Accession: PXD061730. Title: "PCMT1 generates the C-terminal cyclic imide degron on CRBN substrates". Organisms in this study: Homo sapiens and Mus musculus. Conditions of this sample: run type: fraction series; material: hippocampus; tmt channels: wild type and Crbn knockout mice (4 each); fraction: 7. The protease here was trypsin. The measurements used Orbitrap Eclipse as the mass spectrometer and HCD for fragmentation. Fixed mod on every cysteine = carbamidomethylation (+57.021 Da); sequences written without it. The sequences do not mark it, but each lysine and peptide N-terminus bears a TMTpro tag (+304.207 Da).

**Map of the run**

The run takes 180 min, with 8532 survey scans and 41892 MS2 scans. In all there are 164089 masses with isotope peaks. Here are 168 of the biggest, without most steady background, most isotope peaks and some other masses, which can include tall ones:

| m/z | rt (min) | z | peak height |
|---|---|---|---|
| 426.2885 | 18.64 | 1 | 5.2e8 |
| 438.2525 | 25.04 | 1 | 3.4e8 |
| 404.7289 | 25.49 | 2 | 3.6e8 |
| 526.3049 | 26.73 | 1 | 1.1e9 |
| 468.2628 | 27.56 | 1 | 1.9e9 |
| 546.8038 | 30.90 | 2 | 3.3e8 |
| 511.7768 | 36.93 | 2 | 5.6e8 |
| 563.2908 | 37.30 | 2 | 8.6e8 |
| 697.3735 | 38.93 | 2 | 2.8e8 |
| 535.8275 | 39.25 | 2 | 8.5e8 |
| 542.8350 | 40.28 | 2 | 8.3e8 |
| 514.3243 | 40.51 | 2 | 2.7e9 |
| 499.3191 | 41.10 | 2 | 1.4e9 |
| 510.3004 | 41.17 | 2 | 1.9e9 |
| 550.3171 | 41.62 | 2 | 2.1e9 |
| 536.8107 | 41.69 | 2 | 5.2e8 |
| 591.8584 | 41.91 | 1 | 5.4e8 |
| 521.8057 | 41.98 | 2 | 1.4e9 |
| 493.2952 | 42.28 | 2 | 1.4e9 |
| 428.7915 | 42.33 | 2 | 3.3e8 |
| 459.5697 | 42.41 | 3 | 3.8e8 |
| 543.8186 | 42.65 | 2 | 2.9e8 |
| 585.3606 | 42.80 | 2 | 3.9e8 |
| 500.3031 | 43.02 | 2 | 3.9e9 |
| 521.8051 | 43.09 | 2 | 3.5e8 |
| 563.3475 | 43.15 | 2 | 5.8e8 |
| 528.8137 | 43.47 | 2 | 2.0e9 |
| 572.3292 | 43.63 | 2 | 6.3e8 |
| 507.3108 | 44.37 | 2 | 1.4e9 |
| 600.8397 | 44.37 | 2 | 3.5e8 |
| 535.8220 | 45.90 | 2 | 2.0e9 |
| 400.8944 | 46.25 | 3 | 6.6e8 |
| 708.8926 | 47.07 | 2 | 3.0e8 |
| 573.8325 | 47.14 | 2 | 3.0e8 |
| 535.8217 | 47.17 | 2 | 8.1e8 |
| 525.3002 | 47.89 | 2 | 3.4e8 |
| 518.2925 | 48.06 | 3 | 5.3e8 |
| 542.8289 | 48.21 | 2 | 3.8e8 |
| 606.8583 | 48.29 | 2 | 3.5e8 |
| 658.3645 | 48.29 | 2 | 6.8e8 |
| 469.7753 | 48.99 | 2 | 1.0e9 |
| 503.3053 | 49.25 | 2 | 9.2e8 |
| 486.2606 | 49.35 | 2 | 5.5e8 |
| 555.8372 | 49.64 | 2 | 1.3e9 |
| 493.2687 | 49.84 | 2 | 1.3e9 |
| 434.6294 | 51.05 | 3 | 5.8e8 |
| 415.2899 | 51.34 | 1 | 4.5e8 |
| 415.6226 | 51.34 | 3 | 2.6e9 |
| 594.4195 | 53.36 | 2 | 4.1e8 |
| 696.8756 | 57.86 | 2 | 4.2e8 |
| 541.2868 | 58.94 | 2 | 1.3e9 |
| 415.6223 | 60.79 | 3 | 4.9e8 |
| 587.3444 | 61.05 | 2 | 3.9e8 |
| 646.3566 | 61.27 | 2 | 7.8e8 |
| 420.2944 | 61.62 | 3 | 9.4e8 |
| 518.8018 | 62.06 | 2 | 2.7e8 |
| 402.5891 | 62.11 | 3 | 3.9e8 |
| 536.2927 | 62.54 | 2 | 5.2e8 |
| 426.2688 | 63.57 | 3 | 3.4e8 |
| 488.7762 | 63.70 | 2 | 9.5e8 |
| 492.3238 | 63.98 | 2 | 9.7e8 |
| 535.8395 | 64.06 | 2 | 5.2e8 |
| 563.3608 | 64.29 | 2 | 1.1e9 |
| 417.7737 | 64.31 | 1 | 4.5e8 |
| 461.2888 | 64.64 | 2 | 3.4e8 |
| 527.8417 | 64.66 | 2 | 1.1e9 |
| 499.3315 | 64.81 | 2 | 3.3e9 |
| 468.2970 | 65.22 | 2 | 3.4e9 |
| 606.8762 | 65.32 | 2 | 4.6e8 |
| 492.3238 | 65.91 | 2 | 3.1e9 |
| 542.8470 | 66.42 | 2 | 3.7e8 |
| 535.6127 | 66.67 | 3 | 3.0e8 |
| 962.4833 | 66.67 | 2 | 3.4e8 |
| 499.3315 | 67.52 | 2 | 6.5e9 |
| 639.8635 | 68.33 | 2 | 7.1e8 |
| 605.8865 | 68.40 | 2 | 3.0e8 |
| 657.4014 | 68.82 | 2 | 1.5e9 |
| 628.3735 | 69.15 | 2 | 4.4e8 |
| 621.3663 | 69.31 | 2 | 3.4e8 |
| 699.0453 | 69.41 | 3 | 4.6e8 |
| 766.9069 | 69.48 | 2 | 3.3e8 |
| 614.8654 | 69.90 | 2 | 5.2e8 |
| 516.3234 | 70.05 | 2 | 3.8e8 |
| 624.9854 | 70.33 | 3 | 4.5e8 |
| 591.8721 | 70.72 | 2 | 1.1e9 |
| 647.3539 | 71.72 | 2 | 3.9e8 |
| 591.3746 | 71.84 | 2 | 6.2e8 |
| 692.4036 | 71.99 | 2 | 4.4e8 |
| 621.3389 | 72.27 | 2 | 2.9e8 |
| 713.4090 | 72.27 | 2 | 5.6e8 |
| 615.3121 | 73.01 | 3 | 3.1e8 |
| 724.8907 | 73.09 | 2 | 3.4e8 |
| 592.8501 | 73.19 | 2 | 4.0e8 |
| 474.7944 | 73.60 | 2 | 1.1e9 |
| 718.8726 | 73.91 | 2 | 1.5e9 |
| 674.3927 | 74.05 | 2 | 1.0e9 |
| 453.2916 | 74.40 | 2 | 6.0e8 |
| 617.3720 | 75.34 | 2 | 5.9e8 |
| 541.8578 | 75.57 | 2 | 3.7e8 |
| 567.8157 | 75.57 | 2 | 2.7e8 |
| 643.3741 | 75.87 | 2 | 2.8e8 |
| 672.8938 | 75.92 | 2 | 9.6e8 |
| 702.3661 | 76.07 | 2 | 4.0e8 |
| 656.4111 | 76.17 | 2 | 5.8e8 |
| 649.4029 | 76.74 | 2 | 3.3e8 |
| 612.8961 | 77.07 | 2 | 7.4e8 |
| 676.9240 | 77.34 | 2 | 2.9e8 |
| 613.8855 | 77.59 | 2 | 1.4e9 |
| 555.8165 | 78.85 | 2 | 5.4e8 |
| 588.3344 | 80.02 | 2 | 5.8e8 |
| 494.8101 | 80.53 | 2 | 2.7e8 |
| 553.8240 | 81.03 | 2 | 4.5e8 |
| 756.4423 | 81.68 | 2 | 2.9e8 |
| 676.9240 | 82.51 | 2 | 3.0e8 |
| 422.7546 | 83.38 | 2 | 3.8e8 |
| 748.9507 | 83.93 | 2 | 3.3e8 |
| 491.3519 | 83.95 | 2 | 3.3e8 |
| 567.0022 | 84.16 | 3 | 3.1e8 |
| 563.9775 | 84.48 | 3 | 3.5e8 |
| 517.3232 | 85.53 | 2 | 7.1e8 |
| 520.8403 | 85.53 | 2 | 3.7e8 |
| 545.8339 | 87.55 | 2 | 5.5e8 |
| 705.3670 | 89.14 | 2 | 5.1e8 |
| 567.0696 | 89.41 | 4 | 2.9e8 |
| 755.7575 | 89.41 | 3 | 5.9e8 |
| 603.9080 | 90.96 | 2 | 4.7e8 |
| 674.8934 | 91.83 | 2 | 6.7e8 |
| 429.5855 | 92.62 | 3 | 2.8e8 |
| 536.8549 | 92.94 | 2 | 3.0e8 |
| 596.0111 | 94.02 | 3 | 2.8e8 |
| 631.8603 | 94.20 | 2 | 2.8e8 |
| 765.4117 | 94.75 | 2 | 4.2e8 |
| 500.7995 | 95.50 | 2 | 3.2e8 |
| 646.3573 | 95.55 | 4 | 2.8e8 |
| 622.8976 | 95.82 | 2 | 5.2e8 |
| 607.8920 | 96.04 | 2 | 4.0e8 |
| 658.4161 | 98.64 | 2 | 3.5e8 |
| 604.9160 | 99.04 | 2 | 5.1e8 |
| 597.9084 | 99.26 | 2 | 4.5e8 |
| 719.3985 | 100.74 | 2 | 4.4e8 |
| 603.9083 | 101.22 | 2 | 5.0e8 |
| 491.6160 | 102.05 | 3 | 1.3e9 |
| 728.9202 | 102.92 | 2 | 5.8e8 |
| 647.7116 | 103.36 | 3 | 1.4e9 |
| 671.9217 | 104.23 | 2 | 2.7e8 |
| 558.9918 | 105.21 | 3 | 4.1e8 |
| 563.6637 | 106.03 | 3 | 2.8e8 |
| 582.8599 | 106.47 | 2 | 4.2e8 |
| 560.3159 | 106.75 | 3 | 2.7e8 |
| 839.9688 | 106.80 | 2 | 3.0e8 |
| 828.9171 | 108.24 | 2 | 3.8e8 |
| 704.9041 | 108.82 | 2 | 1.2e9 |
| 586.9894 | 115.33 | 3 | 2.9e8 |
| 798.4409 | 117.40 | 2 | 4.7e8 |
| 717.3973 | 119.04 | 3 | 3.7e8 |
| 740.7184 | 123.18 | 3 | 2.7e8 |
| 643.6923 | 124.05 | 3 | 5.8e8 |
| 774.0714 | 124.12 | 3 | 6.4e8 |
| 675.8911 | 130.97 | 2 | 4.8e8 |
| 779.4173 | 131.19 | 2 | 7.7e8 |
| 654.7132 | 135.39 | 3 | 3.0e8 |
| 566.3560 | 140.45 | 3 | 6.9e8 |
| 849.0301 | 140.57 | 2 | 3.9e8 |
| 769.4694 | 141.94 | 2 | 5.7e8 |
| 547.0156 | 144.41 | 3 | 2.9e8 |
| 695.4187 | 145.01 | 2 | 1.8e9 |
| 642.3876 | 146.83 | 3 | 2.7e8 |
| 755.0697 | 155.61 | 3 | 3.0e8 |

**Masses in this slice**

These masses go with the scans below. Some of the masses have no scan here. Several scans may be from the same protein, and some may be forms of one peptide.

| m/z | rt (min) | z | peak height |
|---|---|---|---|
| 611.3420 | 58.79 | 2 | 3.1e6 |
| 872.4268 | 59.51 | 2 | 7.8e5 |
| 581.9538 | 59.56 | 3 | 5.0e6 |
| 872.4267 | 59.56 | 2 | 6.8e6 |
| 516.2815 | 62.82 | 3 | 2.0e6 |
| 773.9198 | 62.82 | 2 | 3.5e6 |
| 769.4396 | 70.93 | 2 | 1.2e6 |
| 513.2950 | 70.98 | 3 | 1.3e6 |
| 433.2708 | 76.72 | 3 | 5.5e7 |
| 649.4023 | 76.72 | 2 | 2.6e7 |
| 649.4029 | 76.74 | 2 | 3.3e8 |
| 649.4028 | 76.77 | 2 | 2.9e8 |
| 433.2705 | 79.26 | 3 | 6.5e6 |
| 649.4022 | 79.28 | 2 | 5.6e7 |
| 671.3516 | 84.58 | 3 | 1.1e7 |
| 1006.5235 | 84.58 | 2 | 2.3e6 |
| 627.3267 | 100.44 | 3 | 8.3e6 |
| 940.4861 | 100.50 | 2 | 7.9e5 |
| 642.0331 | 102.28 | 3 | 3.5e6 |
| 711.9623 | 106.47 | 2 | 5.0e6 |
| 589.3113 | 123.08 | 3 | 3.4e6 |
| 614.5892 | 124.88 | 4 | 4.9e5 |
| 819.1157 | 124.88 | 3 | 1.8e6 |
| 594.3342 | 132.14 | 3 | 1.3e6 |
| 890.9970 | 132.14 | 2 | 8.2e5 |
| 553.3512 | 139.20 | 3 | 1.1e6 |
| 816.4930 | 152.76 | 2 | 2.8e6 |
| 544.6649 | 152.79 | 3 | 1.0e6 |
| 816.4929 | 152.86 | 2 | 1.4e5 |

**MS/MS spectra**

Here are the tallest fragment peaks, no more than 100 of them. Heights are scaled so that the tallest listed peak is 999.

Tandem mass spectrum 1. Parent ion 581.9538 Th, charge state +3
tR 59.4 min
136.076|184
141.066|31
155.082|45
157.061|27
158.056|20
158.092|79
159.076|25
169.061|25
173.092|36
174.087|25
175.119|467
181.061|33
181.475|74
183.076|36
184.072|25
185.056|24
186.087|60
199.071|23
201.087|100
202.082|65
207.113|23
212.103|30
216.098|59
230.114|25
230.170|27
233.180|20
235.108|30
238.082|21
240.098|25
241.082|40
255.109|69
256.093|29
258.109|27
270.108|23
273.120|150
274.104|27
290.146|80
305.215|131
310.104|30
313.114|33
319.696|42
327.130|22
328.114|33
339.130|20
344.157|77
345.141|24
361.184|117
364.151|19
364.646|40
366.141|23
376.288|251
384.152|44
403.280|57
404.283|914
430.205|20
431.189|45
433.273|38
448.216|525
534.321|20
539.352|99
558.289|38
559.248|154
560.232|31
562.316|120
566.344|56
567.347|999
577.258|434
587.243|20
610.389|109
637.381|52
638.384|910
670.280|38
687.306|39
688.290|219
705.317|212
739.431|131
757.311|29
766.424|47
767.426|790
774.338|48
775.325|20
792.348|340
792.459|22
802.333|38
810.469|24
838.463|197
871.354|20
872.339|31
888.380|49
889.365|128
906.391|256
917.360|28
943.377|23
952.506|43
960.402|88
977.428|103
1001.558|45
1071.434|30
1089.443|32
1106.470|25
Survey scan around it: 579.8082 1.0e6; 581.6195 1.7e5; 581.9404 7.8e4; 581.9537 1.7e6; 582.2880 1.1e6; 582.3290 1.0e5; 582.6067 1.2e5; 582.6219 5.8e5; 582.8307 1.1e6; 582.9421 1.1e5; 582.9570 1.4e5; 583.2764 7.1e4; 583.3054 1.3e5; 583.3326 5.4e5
Candidate: VYAEANSQESADR
Posterior probability: 0.99
Protein: Phosphoacetylglucosamine mutase (Pgm3, Q9CYR6)
Ions assigned: b2 at 567.347, b1 at 404.283, b3 at 638.384, b4 at 767.426, y4 at 448.216, y1 at 175.119, y5 at 577.258, y7 at 792.348, y8 at 906.391, a1 at 376.288, y6-NH3 at 688.290, y6 at 705.317, b5 at 838.463, Imm-Y at 136.076, y5-H2O at 559.248, y2-NH3 at 273.120, a4 at 739.431, intact tag at 305.215, y8-NH3 at 889.365, y3 at 361.184, a3 at 610.389, y9 at 977.428, int. AE at 201.087, a2 at 539.352, y9-NH3 at 960.402, y2 at 290.146, y1-NH3 at 158.092, y3-NH3 at 344.157, int. NS at 202.082, int. AN at 186.087, y4-NH3++ at 216.098, y8-H2O at 888.380, y7-H2O at 774.338, y4-NH3 at 431.189, b6 at 952.506, y6-H2O at 687.306, int. AE-H2O at 183.076, int. AE-CO at 173.092, y10-NH3 at 1089.443, y5-NH3 at 560.232, int. SA-H2O at 141.066, int. YA at 235.108, int. SAD-H2O at 256.093, int. SAD at 274.104, int. QE at 258.109, int. QE-CO at 230.114, int. QE-H2O at 240.098, int. SA at 159.076, y10 at 1106.470, int. NS-CO at 174.087, int. NS-H2O at 184.072, a5 at 810.469, int. SQE at 345.141, int. YA-CO at 207.113, int. SQE-H2O at 327.130, y4-H2O at 430.205, y7-NH3 at 775.325, int. YAE at 364.151

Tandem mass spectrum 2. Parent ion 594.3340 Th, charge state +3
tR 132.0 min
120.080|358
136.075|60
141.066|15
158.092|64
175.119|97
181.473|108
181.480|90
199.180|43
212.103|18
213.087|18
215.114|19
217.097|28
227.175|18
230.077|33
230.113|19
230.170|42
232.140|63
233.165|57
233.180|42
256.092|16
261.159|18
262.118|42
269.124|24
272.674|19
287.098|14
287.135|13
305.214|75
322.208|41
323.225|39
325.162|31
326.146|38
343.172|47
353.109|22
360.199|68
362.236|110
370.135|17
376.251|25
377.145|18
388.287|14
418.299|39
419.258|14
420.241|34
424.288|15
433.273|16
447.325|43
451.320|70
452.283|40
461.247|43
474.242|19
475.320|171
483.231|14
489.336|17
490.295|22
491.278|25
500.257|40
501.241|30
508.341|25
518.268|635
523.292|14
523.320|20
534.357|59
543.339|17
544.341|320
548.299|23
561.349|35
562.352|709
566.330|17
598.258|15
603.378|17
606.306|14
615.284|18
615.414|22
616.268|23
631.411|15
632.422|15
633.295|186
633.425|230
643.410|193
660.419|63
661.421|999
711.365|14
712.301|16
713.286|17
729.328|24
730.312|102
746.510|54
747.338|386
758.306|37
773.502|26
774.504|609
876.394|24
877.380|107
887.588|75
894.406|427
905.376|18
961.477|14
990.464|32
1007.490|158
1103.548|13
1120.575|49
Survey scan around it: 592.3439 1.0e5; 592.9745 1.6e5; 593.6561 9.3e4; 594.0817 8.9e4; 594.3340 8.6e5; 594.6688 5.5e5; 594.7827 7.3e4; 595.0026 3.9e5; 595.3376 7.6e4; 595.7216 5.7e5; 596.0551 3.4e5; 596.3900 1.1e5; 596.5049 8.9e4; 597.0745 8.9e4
Candidate: GLSVLLFNDGTQGR
Posterior probability: 0.99
Protein: Phosphoacetylglucosamine mutase (Pgm3, Q9CYR6)
Ions assigned: b4 at 661.421, b3 at 562.352, y5 at 518.268, b5 at 774.504, y8 at 894.406, y7 at 747.338, Imm-F at 120.080, b3-H2O at 544.341, a4 at 633.425, b4-H2O at 643.410, y6 at 633.295, b2 at 475.320, y9 at 1007.490, b1 at 362.236, y8-NH3 at 877.380, y7-NH3 at 730.312, y1 at 175.119, b6 at 887.588, intact tag at 305.214, y3 at 360.199, y1-NH3 at 158.092, y2 at 232.140, a3 at 534.357, int. LF-CO at 233.165, a5 at 746.510, y10 at 1120.575, y3-NH3 at 343.172, y4 at 461.247, a2 at 447.325, int. LL-CO at 199.180, int. FN at 262.118, y5-H2O at 500.257, int. ND at 230.077, y9-NH3 at 990.464, y5-NH3 at 501.241, y7-H2O at 729.328, int. GTQ-H2O at 269.124, y8-H2O at 876.394, y6-NH3 at 616.268, y2-NH3 at 215.114, int. TQ at 230.113, int. FND at 377.145, y6-H2O at 615.284, int. LL at 227.175, int. LF at 261.159, int. TQ-H2O at 212.103, int. NDG at 287.098, y10-NH3 at 1103.548, int. GTQ at 287.135

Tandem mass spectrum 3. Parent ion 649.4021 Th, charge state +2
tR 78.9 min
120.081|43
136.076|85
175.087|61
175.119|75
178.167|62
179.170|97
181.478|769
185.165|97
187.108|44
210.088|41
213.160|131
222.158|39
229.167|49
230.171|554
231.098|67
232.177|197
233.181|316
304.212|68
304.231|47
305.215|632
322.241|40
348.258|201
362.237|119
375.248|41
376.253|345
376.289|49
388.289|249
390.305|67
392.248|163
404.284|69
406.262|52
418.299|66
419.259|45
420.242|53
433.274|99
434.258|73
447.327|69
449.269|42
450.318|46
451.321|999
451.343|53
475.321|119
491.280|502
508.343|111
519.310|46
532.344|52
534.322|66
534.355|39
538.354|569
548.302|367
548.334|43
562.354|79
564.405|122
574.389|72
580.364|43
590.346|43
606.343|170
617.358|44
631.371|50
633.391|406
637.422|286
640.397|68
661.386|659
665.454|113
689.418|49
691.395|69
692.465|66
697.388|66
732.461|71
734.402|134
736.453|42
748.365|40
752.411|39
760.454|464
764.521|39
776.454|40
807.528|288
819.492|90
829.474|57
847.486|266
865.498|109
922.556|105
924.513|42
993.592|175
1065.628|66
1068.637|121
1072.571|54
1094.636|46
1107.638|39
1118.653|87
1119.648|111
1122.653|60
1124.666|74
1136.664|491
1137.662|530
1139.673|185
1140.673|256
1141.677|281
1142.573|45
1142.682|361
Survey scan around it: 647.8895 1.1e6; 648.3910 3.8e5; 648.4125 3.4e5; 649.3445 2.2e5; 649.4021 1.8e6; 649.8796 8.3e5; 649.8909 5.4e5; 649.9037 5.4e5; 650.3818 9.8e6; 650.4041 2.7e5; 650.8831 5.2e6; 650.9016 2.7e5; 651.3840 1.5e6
Candidate: ADGIVSK
Posterior probability: 0.99
Protein: Small ribosomal subunit protein eS21 (Rps21, Q9CQR2)
Ions assigned: y1 at 451.321, b4 at 661.386, intact tag at 305.215, y2 at 538.354, b2 at 491.280, b5 at 760.454, a4 at 633.391, b3 at 548.302, b1 at 376.253, y5 at 807.528, y3 at 637.422, b6 at 847.486, a1 at 348.258, y6 at 922.556, a6 at 819.492, a5 at 732.461, p-H2O++ at 640.397, b6-H2O at 829.474

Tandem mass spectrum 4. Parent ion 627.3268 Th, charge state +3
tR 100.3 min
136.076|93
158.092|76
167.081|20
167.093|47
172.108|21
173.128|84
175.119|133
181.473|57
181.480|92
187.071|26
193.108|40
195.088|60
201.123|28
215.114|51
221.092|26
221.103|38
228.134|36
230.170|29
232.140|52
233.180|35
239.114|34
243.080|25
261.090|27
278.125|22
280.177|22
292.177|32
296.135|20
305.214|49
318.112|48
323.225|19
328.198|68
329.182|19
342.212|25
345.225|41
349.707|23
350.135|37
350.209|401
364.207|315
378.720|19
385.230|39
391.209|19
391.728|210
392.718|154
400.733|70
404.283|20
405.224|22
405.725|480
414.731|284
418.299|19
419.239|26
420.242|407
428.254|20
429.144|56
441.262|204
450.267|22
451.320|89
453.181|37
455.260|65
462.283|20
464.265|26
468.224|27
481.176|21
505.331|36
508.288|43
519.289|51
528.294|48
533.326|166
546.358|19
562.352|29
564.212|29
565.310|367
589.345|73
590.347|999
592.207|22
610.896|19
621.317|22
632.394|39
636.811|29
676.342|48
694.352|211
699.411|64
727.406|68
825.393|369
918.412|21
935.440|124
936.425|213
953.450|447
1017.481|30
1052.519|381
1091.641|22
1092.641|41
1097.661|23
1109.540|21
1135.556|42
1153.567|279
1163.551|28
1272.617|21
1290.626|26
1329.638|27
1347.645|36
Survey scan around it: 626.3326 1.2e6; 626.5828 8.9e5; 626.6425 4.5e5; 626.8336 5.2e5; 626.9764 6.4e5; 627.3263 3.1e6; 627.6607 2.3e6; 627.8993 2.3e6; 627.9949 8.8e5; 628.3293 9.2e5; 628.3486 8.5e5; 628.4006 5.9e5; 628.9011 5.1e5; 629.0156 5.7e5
Candidate: DLGHTVQMEGYLGR
Posterior probability: 0.99
Protein: Spectrin beta chain (Sptb, Q3UGX2)
Ions assigned: b3 at 590.347, b5-H2O++ at 405.725, y8 at 953.450, b1 at 420.242, y9 at 1052.519, y7 at 825.393, y5 at 565.310, b4++ at 364.207, b5++ at 414.731, y10 at 1153.567, y8-NH3 at 936.425, y6 at 694.352, b2 at 533.326, y1 at 175.119, y8-H2O at 935.440, Imm-Y at 136.076, int. TV-CO at 173.128, y1-NH3 at 158.092, b4 at 727.406, y3-NH3 at 328.198, b6-H2O++ at 455.260, a4 at 699.411, int. GH at 195.088, y2 at 232.140, y2-NH3 at 215.114, b7-H2O++ at 519.289, intact tag at 305.214, int. MEG at 318.112, b7++ at 528.294, y6-H2O at 676.342, int. GH-CO at 167.093, y4 at 508.288, y10-H2O at 1135.556, y3 at 345.225, int. HT-H2O at 221.103, int. EGY at 350.135, a2 at 505.331, y12 at 1347.645, int. VQ at 228.134, int. HT at 239.114, y11-H2O++ at 636.811, a3 at 562.352, int. TV at 201.123, int. ME at 261.090, y12-H2O at 1329.638, y8-H2O++ at 468.224, int. EG at 187.071, y11 at 1290.626, int. GY at 221.092, b6++ at 464.265, int. ME-H2O at 243.080, int. GHT-H2O at 278.125, p-H2O+++ at 621.317, int. MEGY at 481.176, y11-H2O at 1272.617, int. GHT at 296.135, int. TVQ at 329.182

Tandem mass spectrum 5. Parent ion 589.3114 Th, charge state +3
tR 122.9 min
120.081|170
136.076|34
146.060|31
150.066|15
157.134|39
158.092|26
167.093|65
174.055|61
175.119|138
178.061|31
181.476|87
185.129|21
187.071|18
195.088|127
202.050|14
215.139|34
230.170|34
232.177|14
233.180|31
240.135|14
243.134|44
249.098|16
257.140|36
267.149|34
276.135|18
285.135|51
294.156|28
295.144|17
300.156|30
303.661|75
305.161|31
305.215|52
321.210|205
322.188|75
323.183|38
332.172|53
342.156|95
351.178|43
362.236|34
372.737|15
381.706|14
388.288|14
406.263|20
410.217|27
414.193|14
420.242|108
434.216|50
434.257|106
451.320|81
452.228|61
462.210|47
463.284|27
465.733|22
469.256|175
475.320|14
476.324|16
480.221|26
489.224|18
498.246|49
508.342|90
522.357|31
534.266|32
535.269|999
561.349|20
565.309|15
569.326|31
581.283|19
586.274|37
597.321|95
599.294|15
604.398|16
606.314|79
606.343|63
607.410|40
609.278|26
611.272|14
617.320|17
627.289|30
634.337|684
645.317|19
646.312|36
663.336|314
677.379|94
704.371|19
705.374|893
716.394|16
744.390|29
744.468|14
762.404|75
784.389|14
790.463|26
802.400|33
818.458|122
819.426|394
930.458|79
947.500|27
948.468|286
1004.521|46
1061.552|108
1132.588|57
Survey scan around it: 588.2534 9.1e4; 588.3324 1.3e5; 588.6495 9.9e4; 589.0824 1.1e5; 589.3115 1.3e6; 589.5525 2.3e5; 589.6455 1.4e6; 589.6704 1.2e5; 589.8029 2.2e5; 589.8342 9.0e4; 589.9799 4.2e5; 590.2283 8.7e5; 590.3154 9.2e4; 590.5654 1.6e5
Candidate: DDVALEGVGHFFR
Posterior probability: 0.99
Protein: Ferritin light chain 1 (Ftl1, P29391)
Ions assigned: b2 at 535.269, b4 at 705.374, b3 at 634.337, y7 at 819.426, y5 at 663.336, y8 at 948.468, y3 at 469.256, Imm-F at 120.081, y1 at 175.119, int. GH at 195.088, b5 at 818.458, b1 at 420.242, y9 at 1061.552, int. GHF at 342.156, a4 at 677.379, y8-H2O at 930.458, y4 at 606.314, y6 at 762.404, y2 at 322.188, y4++ at 303.661, int. GH-CO at 167.093, a3 at 606.343, y3-NH3 at 452.228, y10 at 1132.588, y5++ at 332.172, intact tag at 305.215, int. HF at 285.135, b7 at 1004.521, int. LE at 243.134, int. GVGH at 351.178, int. AL-CO at 157.134, y5-NH3 at 646.312, int. HF-CO at 257.140, int. LE-CO at 215.139, y7-NH3 at 802.400, y2-NH3 at 305.161, int. LEG at 300.156, int. VGH at 294.156, b6 at 947.500, y7++ at 410.217, a5 at 790.463, y1-NH3 at 158.092, y8-H2O++ at 465.733, int. AL at 185.129, int. GHFF at 489.224, int. EG at 187.071, y4-NH3++ at 295.144, y6++ at 381.706

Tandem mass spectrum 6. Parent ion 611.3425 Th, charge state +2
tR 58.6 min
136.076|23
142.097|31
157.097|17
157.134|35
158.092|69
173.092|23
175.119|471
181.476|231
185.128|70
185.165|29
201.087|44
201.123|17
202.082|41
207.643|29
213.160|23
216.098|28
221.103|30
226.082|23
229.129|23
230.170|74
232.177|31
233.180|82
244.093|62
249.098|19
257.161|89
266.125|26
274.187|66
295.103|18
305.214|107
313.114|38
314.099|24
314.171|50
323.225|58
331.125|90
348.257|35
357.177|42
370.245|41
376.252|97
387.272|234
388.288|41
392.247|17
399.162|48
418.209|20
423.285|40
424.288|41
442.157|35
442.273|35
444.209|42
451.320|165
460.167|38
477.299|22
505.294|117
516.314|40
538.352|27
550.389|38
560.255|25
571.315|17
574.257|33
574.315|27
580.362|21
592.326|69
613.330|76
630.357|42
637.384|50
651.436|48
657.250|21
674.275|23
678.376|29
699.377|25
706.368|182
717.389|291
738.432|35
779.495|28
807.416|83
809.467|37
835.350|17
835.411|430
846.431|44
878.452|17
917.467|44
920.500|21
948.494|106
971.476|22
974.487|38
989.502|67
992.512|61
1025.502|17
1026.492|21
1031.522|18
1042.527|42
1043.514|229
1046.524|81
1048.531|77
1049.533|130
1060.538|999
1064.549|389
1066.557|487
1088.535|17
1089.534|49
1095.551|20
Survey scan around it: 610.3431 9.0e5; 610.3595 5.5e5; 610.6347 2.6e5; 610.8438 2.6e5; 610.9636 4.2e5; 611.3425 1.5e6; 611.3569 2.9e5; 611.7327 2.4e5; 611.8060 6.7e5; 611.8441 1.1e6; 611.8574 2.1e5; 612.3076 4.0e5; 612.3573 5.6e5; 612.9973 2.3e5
Candidate: AESNELVR
Posterior probability: 0.99
Protein: Transmembrane prolyl 4-hydroxylase (P4htm, Q8BG58)
Ions assigned: y1 at 175.119, b5 at 835.411, y6 at 717.389, y3 at 387.272, b4 at 706.368, b2 at 505.294, intact tag at 305.214, b6 at 948.494, b1 at 376.252, int. ESN at 331.125, y2-NH3 at 257.161, a5 at 807.416, y5-NH3 at 613.330, b3 at 592.326, y1-NH3 at 158.092, y2 at 274.187, y7 at 846.431, int. NEL at 357.177, y5 at 630.357, int. SNEL at 444.209, y3-NH3 at 370.245, y4 at 516.314, int. ESN-H2O at 313.114, int. ESNE at 460.167, a1 at 348.257, a4 at 678.376, b3-H2O at 574.315, y6-H2O at 699.377, a2 at 477.299, a6 at 920.500

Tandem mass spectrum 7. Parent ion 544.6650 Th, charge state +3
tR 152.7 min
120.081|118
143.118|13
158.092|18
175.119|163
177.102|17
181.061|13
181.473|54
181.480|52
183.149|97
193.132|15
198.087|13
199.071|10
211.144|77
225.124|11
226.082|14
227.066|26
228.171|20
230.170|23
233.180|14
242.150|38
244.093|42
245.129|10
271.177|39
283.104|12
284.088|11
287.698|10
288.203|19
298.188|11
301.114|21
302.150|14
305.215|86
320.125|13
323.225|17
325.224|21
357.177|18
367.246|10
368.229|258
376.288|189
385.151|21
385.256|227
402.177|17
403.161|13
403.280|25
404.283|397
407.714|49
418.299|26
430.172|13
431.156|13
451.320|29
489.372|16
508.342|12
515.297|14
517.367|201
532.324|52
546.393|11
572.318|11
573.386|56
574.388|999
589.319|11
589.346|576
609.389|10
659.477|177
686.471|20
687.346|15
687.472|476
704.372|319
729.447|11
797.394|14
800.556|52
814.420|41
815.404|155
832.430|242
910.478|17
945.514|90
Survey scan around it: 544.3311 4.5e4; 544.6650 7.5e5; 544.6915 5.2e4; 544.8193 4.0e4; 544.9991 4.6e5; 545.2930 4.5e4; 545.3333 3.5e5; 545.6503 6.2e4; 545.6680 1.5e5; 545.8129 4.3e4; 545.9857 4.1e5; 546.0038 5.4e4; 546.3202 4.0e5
Candidate: VIGILQDGFPIR
Posterior probability: 0.99
Protein: Alpha-tocopherol transfer protein-like (Ttpal, Q9D3D0)
Ions assigned: b3 at 574.388, y5 at 589.346, b4 at 687.472, b1 at 404.283, y6 at 704.372, y3-NH3 at 368.229, y7 at 832.430, y3 at 385.256, b2 at 517.367, a1 at 376.288, a4 at 659.477, y1 at 175.119, y7-NH3 at 815.404, Imm-F at 120.081, int. PI-CO at 183.149, y8 at 945.514, intact tag at 305.215, int. PI at 211.144, b5 at 800.556, y4 at 532.324, y7-H2O++ at 407.714, int. QD at 244.093, y7-H2O at 814.420, y2-NH3 at 271.177, int. LQ at 242.150, int. QDG at 301.114, y2 at 288.203, y1-NH3 at 158.092, int. LQD at 357.177, a2 at 489.372, y6-NH3 at 687.346, y3++ at 193.132, int. GFP at 302.150, y4-NH3 at 515.297, int. DGF at 320.125, y5-NH3 at 572.318, a3 at 546.393, y3-H2O at 367.246, int. FP at 245.129

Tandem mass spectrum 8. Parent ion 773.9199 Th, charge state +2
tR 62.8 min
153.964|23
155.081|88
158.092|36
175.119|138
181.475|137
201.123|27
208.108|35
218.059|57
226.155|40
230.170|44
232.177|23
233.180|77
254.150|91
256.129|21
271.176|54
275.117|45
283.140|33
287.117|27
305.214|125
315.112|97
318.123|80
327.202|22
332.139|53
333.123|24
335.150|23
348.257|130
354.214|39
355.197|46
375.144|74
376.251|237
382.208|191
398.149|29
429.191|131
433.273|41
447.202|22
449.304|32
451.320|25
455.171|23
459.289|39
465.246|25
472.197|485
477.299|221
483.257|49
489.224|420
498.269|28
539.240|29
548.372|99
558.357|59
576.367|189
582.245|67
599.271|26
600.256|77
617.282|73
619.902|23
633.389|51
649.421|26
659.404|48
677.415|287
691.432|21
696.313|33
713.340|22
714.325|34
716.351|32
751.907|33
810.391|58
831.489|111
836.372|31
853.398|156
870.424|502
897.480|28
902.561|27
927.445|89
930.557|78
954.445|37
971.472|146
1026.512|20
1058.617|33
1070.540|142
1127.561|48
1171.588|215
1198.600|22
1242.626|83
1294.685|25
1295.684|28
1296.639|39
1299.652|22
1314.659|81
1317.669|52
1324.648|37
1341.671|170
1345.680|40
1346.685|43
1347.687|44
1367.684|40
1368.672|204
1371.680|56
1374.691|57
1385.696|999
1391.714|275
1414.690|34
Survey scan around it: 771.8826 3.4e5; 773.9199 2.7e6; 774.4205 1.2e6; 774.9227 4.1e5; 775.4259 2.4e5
Candidate: ATVTPGVQPGCR
Posterior probability: 0.99
Protein: Contactin-associated protein-like 4 (Cntnap4, Q99P47)
Ions assigned: y8 at 870.424, y4-NH3 at 472.197, y4 at 489.224, b4 at 677.415, b1 at 376.251, b2 at 477.299, y11 at 1171.588, int. PGVQ at 382.208, b3 at 576.367, y8-NH3 at 853.398, y9 at 971.472, y10 at 1070.540, y1 at 175.119, a1 at 348.257, intact tag at 305.214, b6 at 831.489, a3 at 548.372, int. PGC at 315.112, int. PGV at 254.150, int. PG at 155.081, y2-NH3 at 318.123, b7 at 930.557, y5-NH3 at 600.256, y3-NH3 at 375.144, y5 at 617.282, b3-H2O at 558.357, int. GC at 218.059, b4-H2O at 659.404, int. VTPG at 355.197, b2-H2O at 459.289, y9-NH3 at 954.445, y1-NH3 at 158.092, b8 at 1058.617, int. QPG at 283.140, a2 at 449.304, y6 at 716.351, int. TV at 201.123, a7 at 902.561, a4 at 649.421, y2 at 335.150, int. TPG at 256.129

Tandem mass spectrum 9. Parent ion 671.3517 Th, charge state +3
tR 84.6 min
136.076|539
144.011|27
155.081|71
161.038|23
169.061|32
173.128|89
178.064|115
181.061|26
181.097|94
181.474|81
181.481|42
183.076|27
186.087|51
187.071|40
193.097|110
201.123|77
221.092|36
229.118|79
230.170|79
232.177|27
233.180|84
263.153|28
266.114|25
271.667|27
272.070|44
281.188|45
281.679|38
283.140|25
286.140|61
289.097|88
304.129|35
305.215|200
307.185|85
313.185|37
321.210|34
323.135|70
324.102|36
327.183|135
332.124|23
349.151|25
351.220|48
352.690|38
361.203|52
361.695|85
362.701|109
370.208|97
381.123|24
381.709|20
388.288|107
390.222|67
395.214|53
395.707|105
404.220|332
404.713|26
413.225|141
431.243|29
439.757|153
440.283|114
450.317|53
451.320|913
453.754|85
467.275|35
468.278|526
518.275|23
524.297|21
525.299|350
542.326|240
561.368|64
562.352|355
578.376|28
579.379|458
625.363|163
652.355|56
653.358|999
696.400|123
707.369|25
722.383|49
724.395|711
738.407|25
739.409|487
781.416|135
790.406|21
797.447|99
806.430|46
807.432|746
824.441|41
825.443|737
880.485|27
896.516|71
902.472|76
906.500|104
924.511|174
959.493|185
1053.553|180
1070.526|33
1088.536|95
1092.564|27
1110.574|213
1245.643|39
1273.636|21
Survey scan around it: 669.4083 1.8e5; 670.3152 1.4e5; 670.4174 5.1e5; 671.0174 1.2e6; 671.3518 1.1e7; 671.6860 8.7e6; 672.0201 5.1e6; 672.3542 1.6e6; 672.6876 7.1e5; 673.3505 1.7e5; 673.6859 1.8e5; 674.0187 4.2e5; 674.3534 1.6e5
Candidate: YGQATVEGYCQK
Posterior probability: 0.99
Protein: Phosphoacetylglucosamine mutase (Pgm3, Q9CYR6)
Ions assigned: b3 at 653.358, y1 at 451.320, b5-H2O at 807.432, b5 at 825.443, b4 at 724.395, Imm-Y at 136.076, b1 at 468.278, y3 at 739.409, y2 at 579.379, y2-NH3 at 562.352, b2 at 525.299, b8 at 1110.574, intact tag at 305.215, y5 at 959.493, b7 at 1053.553, b6 at 924.511, a3 at 625.363, a4 at 696.400, a1 at 440.283, int. GY-CO at 193.097, b6-H2O at 906.500, a5 at 797.447, y3++ at 370.208, y6 at 1088.536, int. TV-CO at 173.128, int. CQ at 289.097, y3-NH3++ at 361.695, int. VE at 229.118, int. TV at 201.123, y4 at 902.472, a6 at 896.516, y2-H2O at 561.368, int. VEG at 286.140, int. GQ at 186.087, y3-NH3 at 722.383, int. EG at 187.071, a9 at 1245.643, y2-NH3++ at 281.679, int. GY at 221.092, int. YC at 324.102, y6-H2O at 1070.526, int. EG-H2O at 169.061, b8-H2O at 1092.564, b4-NH3 at 707.369, int. GYC at 381.123, b9 at 1273.636

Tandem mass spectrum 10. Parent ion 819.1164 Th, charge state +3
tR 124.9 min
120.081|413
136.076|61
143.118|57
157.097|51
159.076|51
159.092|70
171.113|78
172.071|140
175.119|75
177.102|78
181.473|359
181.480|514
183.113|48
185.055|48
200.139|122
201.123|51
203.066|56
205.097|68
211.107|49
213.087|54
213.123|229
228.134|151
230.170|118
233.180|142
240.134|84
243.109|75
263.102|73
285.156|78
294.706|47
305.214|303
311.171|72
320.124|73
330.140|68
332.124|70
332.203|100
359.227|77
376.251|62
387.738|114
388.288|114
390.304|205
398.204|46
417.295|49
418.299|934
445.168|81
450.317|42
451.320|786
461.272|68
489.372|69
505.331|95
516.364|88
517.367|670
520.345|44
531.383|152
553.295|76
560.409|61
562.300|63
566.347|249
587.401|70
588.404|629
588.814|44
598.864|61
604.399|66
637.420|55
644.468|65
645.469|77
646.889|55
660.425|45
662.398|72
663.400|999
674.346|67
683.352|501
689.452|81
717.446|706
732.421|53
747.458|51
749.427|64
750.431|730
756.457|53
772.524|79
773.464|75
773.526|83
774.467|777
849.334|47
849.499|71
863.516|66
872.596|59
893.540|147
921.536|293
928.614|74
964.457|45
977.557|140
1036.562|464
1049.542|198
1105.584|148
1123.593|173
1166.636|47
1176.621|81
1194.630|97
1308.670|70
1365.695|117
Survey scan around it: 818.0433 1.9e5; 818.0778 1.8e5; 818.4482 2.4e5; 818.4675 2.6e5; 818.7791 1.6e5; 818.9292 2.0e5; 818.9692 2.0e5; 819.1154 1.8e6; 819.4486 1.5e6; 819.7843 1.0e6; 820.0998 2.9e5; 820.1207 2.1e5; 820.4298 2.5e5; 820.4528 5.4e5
Candidate: LVAEGFDSANGINISPDK
Posterior probability: 0.99
Protein: Serum paraoxonase/arylesterase 2 (Pon2, Q62086)
Ions assigned: y3 at 663.400, b1 at 418.299, y1 at 451.320, b5 at 774.467, y4 at 750.431, b4 at 717.446, b2 at 517.367, b3 at 588.404, b7 at 1036.562, Imm-F at 120.081, intact tag at 305.214, b6 at 921.536, y2 at 566.347, a1 at 390.304, b8 at 1123.593, int. IN at 228.134, b8-H2O at 1105.584, a6 at 893.540, int. NG at 172.071, y6 at 977.557, int. IN-CO at 200.139, b11 at 1365.695, y3++ at 332.203, b9 at 1194.630, b9-H2O at 1176.621, a4 at 689.452, int. VA at 171.113, int. NGI at 285.156, int. GF-CO at 177.102, int. ANG at 243.109, int. FD at 263.102, int. GFD at 320.124, b10 at 1308.670, a2 at 489.372, int. GF at 205.097, int. SANG at 330.140, y5 at 863.516, a3 at 560.409, int. VA-CO at 143.118, int. DS at 203.066, int. PD at 213.087, b5-H2O at 756.457, y4-H2O at 732.421, int. SA at 159.076, int. IS at 201.123, int. IS-H2O at 183.113, int. DS-H2O at 185.055, a9 at 1166.636

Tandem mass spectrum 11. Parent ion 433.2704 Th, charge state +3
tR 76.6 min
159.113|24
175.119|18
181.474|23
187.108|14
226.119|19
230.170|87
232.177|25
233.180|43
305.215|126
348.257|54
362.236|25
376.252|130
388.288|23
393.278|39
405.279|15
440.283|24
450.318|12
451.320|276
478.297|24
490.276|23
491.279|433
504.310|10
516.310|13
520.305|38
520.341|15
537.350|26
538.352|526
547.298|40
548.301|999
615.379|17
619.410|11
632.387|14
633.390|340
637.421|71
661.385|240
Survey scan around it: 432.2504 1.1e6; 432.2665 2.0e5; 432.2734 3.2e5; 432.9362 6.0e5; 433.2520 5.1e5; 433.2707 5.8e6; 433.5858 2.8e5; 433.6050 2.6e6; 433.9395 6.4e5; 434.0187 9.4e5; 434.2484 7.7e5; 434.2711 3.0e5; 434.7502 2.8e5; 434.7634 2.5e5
Same neutral mass as scan 3, at another charge, but 2 min earlier. Recurring here: scan 3's b1, b2, b3, b4, y1, y2 and y3.
Candidate: ADGIVSK
Posterior probability: 0.99
Protein: Small ribosomal subunit protein eS21 (Rps21, Q9CQR2)
Ions assigned: b3 at 548.301, y2 at 538.352, b2 at 491.279, a4 at 633.390, y1 at 451.320, b4 at 661.385, b1 at 376.252, intact tag at 305.215, y3 at 637.421, a1 at 348.257, a3 at 520.305, int. VS-CO at 159.113, y2-H2O at 520.341, int. VS at 187.108, y3-H2O at 619.410

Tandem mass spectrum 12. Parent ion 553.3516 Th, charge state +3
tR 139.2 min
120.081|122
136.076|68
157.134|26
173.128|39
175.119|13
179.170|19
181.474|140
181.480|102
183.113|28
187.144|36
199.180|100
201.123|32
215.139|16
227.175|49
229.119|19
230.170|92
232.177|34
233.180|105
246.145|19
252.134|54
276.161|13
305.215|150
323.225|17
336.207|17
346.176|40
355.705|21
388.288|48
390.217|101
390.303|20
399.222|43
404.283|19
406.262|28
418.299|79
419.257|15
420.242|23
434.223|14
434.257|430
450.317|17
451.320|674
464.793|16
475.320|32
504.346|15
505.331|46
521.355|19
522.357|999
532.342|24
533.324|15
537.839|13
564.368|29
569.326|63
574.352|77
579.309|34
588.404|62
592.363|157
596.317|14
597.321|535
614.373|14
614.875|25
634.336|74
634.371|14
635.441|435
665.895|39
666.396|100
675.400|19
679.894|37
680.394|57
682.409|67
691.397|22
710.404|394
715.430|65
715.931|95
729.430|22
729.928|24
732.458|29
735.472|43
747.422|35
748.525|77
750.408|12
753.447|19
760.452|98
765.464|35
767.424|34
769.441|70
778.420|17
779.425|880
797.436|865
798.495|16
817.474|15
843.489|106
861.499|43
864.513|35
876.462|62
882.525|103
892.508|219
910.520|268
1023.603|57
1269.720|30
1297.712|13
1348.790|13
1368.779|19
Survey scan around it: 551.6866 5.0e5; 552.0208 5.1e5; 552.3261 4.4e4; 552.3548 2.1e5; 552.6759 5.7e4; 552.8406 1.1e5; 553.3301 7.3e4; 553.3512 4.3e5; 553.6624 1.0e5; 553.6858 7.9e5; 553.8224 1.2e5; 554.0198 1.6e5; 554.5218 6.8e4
Candidate: EYLSIIIAK
Posterior probability: 0.99
Protein: Contactin-associated protein-like 4 (Cntnap4, Q99P47)
Ions assigned: y2 at 522.357, b4-H2O at 779.425, b4 at 797.436, y1 at 451.320, b2 at 597.321, y3 at 635.441, b1 at 434.257, b3 at 710.404, b5 at 910.520, b5-H2O at 892.508, intact tag at 305.215, a5 at 882.525, int. II-CO at 199.180, y4 at 748.525, a4 at 769.441, Imm-Y at 136.076, a3 at 682.409, a2 at 569.326, b6 at 1023.603, int. II at 227.175, y2-NH3 at 505.331, int. LS-CO at 173.128, b2-H2O at 579.309, int. LS at 201.123, a1 at 406.262, int. LS-H2O at 183.113, y2-H2O at 504.346

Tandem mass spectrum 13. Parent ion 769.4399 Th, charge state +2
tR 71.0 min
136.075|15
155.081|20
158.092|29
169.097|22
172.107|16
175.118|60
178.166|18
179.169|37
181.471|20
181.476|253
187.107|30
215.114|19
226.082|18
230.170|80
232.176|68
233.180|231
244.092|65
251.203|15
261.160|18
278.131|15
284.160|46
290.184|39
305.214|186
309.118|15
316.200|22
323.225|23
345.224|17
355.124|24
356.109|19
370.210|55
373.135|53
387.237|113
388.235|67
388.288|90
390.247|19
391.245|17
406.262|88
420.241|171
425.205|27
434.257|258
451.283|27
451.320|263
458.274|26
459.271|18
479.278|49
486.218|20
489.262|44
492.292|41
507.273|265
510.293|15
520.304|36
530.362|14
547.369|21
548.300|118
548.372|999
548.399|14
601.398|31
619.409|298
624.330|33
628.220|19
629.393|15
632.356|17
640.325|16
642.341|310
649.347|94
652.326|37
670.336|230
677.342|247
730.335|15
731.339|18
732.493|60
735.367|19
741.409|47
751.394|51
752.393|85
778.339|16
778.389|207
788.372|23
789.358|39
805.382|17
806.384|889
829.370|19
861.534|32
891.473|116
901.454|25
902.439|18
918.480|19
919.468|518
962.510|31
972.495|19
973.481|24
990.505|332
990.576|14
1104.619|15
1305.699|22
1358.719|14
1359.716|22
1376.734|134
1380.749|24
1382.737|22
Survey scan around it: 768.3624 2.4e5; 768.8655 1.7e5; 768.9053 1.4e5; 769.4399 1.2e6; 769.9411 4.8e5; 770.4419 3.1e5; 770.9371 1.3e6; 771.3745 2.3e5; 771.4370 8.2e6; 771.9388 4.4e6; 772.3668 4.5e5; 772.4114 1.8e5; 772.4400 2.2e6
Candidate: ENEEIAPK
Posterior probability: 0.99
Protein: Protein 4.1 (Epb41, Q3UH12)
Ions assigned: y2 at 548.372, b4 at 806.384, b5 at 919.468, b6 at 990.505, y3 at 619.409, y1 at 451.320, b1 at 434.257, b3 at 677.342, a4 at 778.389, intact tag at 305.214, b2 at 548.300, a5 at 891.473, a3 at 649.347, a1 at 406.262, int. NE at 244.092, y4 at 732.493, int. NEE at 373.135, b4-NH3 at 789.358, a2 at 520.304, y5 at 861.534, y3-H2O at 601.398, a6 at 962.510, b5-H2O at 901.454, b6-NH3 at 973.481, int. NEE-H2O at 355.124, b4-H2O at 788.372, int. AP at 169.097, int. NEEI at 486.218, b6-H2O at 972.495, int. NE-H2O at 226.082, b5-NH3 at 902.439, y7 at 1104.619, y6 at 990.576, y2-H2O at 530.362

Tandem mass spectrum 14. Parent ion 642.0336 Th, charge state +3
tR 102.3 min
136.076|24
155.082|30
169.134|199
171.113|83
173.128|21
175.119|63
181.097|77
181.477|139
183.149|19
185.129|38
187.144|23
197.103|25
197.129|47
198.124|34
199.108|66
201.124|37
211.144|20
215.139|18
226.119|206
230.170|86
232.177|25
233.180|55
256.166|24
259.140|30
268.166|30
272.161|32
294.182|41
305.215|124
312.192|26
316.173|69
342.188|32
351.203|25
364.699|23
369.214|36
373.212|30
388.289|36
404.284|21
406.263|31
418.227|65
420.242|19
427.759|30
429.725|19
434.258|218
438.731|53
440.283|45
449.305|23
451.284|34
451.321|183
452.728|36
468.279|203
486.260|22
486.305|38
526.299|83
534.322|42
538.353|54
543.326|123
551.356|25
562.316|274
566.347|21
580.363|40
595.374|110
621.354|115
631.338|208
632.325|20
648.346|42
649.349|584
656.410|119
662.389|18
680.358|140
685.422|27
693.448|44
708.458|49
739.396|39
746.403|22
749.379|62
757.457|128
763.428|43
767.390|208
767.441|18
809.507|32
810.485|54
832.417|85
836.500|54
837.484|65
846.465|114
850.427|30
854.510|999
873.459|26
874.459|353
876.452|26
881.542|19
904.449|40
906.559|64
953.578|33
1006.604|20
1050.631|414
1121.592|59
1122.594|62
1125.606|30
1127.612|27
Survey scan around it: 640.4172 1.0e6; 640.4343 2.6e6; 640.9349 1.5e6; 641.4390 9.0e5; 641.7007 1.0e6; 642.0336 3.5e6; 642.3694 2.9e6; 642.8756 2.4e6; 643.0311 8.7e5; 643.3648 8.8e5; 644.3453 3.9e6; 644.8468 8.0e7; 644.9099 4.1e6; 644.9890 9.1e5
Candidate: EQSPQPVPTLGPLTR
Posterior probability: 0.99
Protein: Transmembrane prolyl 4-hydroxylase (P4htm, Q8BG58)
Ions assigned: y8 at 854.510, b3 at 649.349, y10 at 1050.631, b5 at 874.459, b2 at 562.316, b1 at 434.258, b3-H2O at 631.338, int. PQ at 226.119, int. PV-CO at 169.134, y7 at 757.457, intact tag at 305.215, y5 at 543.326, y6 at 656.410, a3 at 621.354, a5 at 846.465, int. LG at 171.113, y5-NH3 at 526.299, int. PT-H2O at 181.097, int. PT at 199.108, y8-NH3 at 837.484, y1 at 175.119, y8-H2O at 836.500, int. PV at 197.129, a2 at 534.322, int. PVP at 294.182, y4 at 486.305, int. PTLG at 369.214, int. PQ-CO at 198.124, y9 at 953.578, int. TLG at 272.161, a1 at 406.263, y8++ at 427.759, int. GP at 155.082, y2-NH3 at 259.140, int. LGP at 268.166, int. PTL at 312.192, int. TL-CO at 187.144, b4 at 746.403, int. PL at 211.144, b3-NH3 at 632.325, int. PL-CO at 183.149, int. TL at 215.139

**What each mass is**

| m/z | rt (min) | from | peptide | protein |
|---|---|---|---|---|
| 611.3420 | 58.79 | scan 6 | AESNELVR | P4htm |
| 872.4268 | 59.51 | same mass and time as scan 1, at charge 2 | VYAEANSQESADR | Pgm3 |
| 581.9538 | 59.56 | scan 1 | VYAEANSQESADR | Pgm3 |
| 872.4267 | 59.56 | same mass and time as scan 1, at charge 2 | VYAEANSQESADR | Pgm3 |
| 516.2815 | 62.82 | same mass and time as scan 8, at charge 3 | ATVTPGVQPGCR | Cntnap4 |
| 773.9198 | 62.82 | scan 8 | ATVTPGVQPGCR | Cntnap4 |
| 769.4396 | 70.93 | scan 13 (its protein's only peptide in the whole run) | ENEEIAPK | Epb41 (rests on one peptide) |
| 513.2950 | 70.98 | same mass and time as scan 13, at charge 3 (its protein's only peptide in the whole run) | ENEEIAPK | Epb41 (rests on one peptide) |
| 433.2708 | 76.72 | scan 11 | ADGIVSK | Rps21 |
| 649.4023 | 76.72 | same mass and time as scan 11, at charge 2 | ADGIVSK | Rps21 |
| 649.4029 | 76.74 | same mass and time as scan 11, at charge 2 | ADGIVSK | Rps21 |
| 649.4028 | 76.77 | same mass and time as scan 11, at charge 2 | ADGIVSK | Rps21 |
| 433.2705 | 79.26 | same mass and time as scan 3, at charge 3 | ADGIVSK | Rps21 |
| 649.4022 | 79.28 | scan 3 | ADGIVSK | Rps21 |
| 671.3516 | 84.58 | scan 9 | YGQATVEGYCQK | Pgm3 |
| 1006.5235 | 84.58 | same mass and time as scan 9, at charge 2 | YGQATVEGYCQK | Pgm3 |
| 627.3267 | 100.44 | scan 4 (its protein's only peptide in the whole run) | DLGHTVQMEGYLGR | Sptb (rests on one peptide) |
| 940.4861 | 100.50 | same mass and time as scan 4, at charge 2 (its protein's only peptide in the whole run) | DLGHTVQMEGYLGR | Sptb (rests on one peptide) |
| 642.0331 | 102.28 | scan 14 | EQSPQPVPTLGPLTR | P4htm |
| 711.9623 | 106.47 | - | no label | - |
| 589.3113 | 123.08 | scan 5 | DDVALEGVGHFFR | Ftl1 |
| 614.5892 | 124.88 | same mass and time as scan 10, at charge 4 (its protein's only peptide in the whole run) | LVAEGFDSANGINISPDK | Pon2 (rests on one peptide) |
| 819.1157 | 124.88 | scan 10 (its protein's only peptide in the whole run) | LVAEGFDSANGINISPDK | Pon2 (rests on one peptide) |
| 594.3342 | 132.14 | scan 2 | GLSVLLFNDGTQGR | Pgm3 |
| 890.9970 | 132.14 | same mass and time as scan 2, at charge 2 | GLSVLLFNDGTQGR | Pgm3 |
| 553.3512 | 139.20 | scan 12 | EYLSIIIAK | Cntnap4 |
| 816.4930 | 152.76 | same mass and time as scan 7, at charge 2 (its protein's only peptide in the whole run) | VIGILQDGFPIR | Ttpal (rests on one peptide) |
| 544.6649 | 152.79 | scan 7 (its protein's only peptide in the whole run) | VIGILQDGFPIR | Ttpal (rests on one peptide) |
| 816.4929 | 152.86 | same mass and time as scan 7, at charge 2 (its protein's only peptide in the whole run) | VIGILQDGFPIR | Ttpal (rests on one peptide) |

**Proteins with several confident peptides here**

- Scans 1, 2 and 9: 3 peptides of Phosphoacetylglucosamine mutase (Pgm3, Q9CYR6). These scans cover residues 175-186, 231-244 and 506-518 of its 542 residues.
- Scans 6 and 14: 2 peptides of Transmembrane prolyl 4-hydroxylase (P4htm, Q8BG58). These scans cover residues 100-114 and 267-274 of its 503 residues.
- Scans 8 and 12: 2 peptides of Contactin-associated protein-like 4 (Cntnap4, Q99P47). These scans cover residues 950-961 and 1066-1074 of its 1310 residues.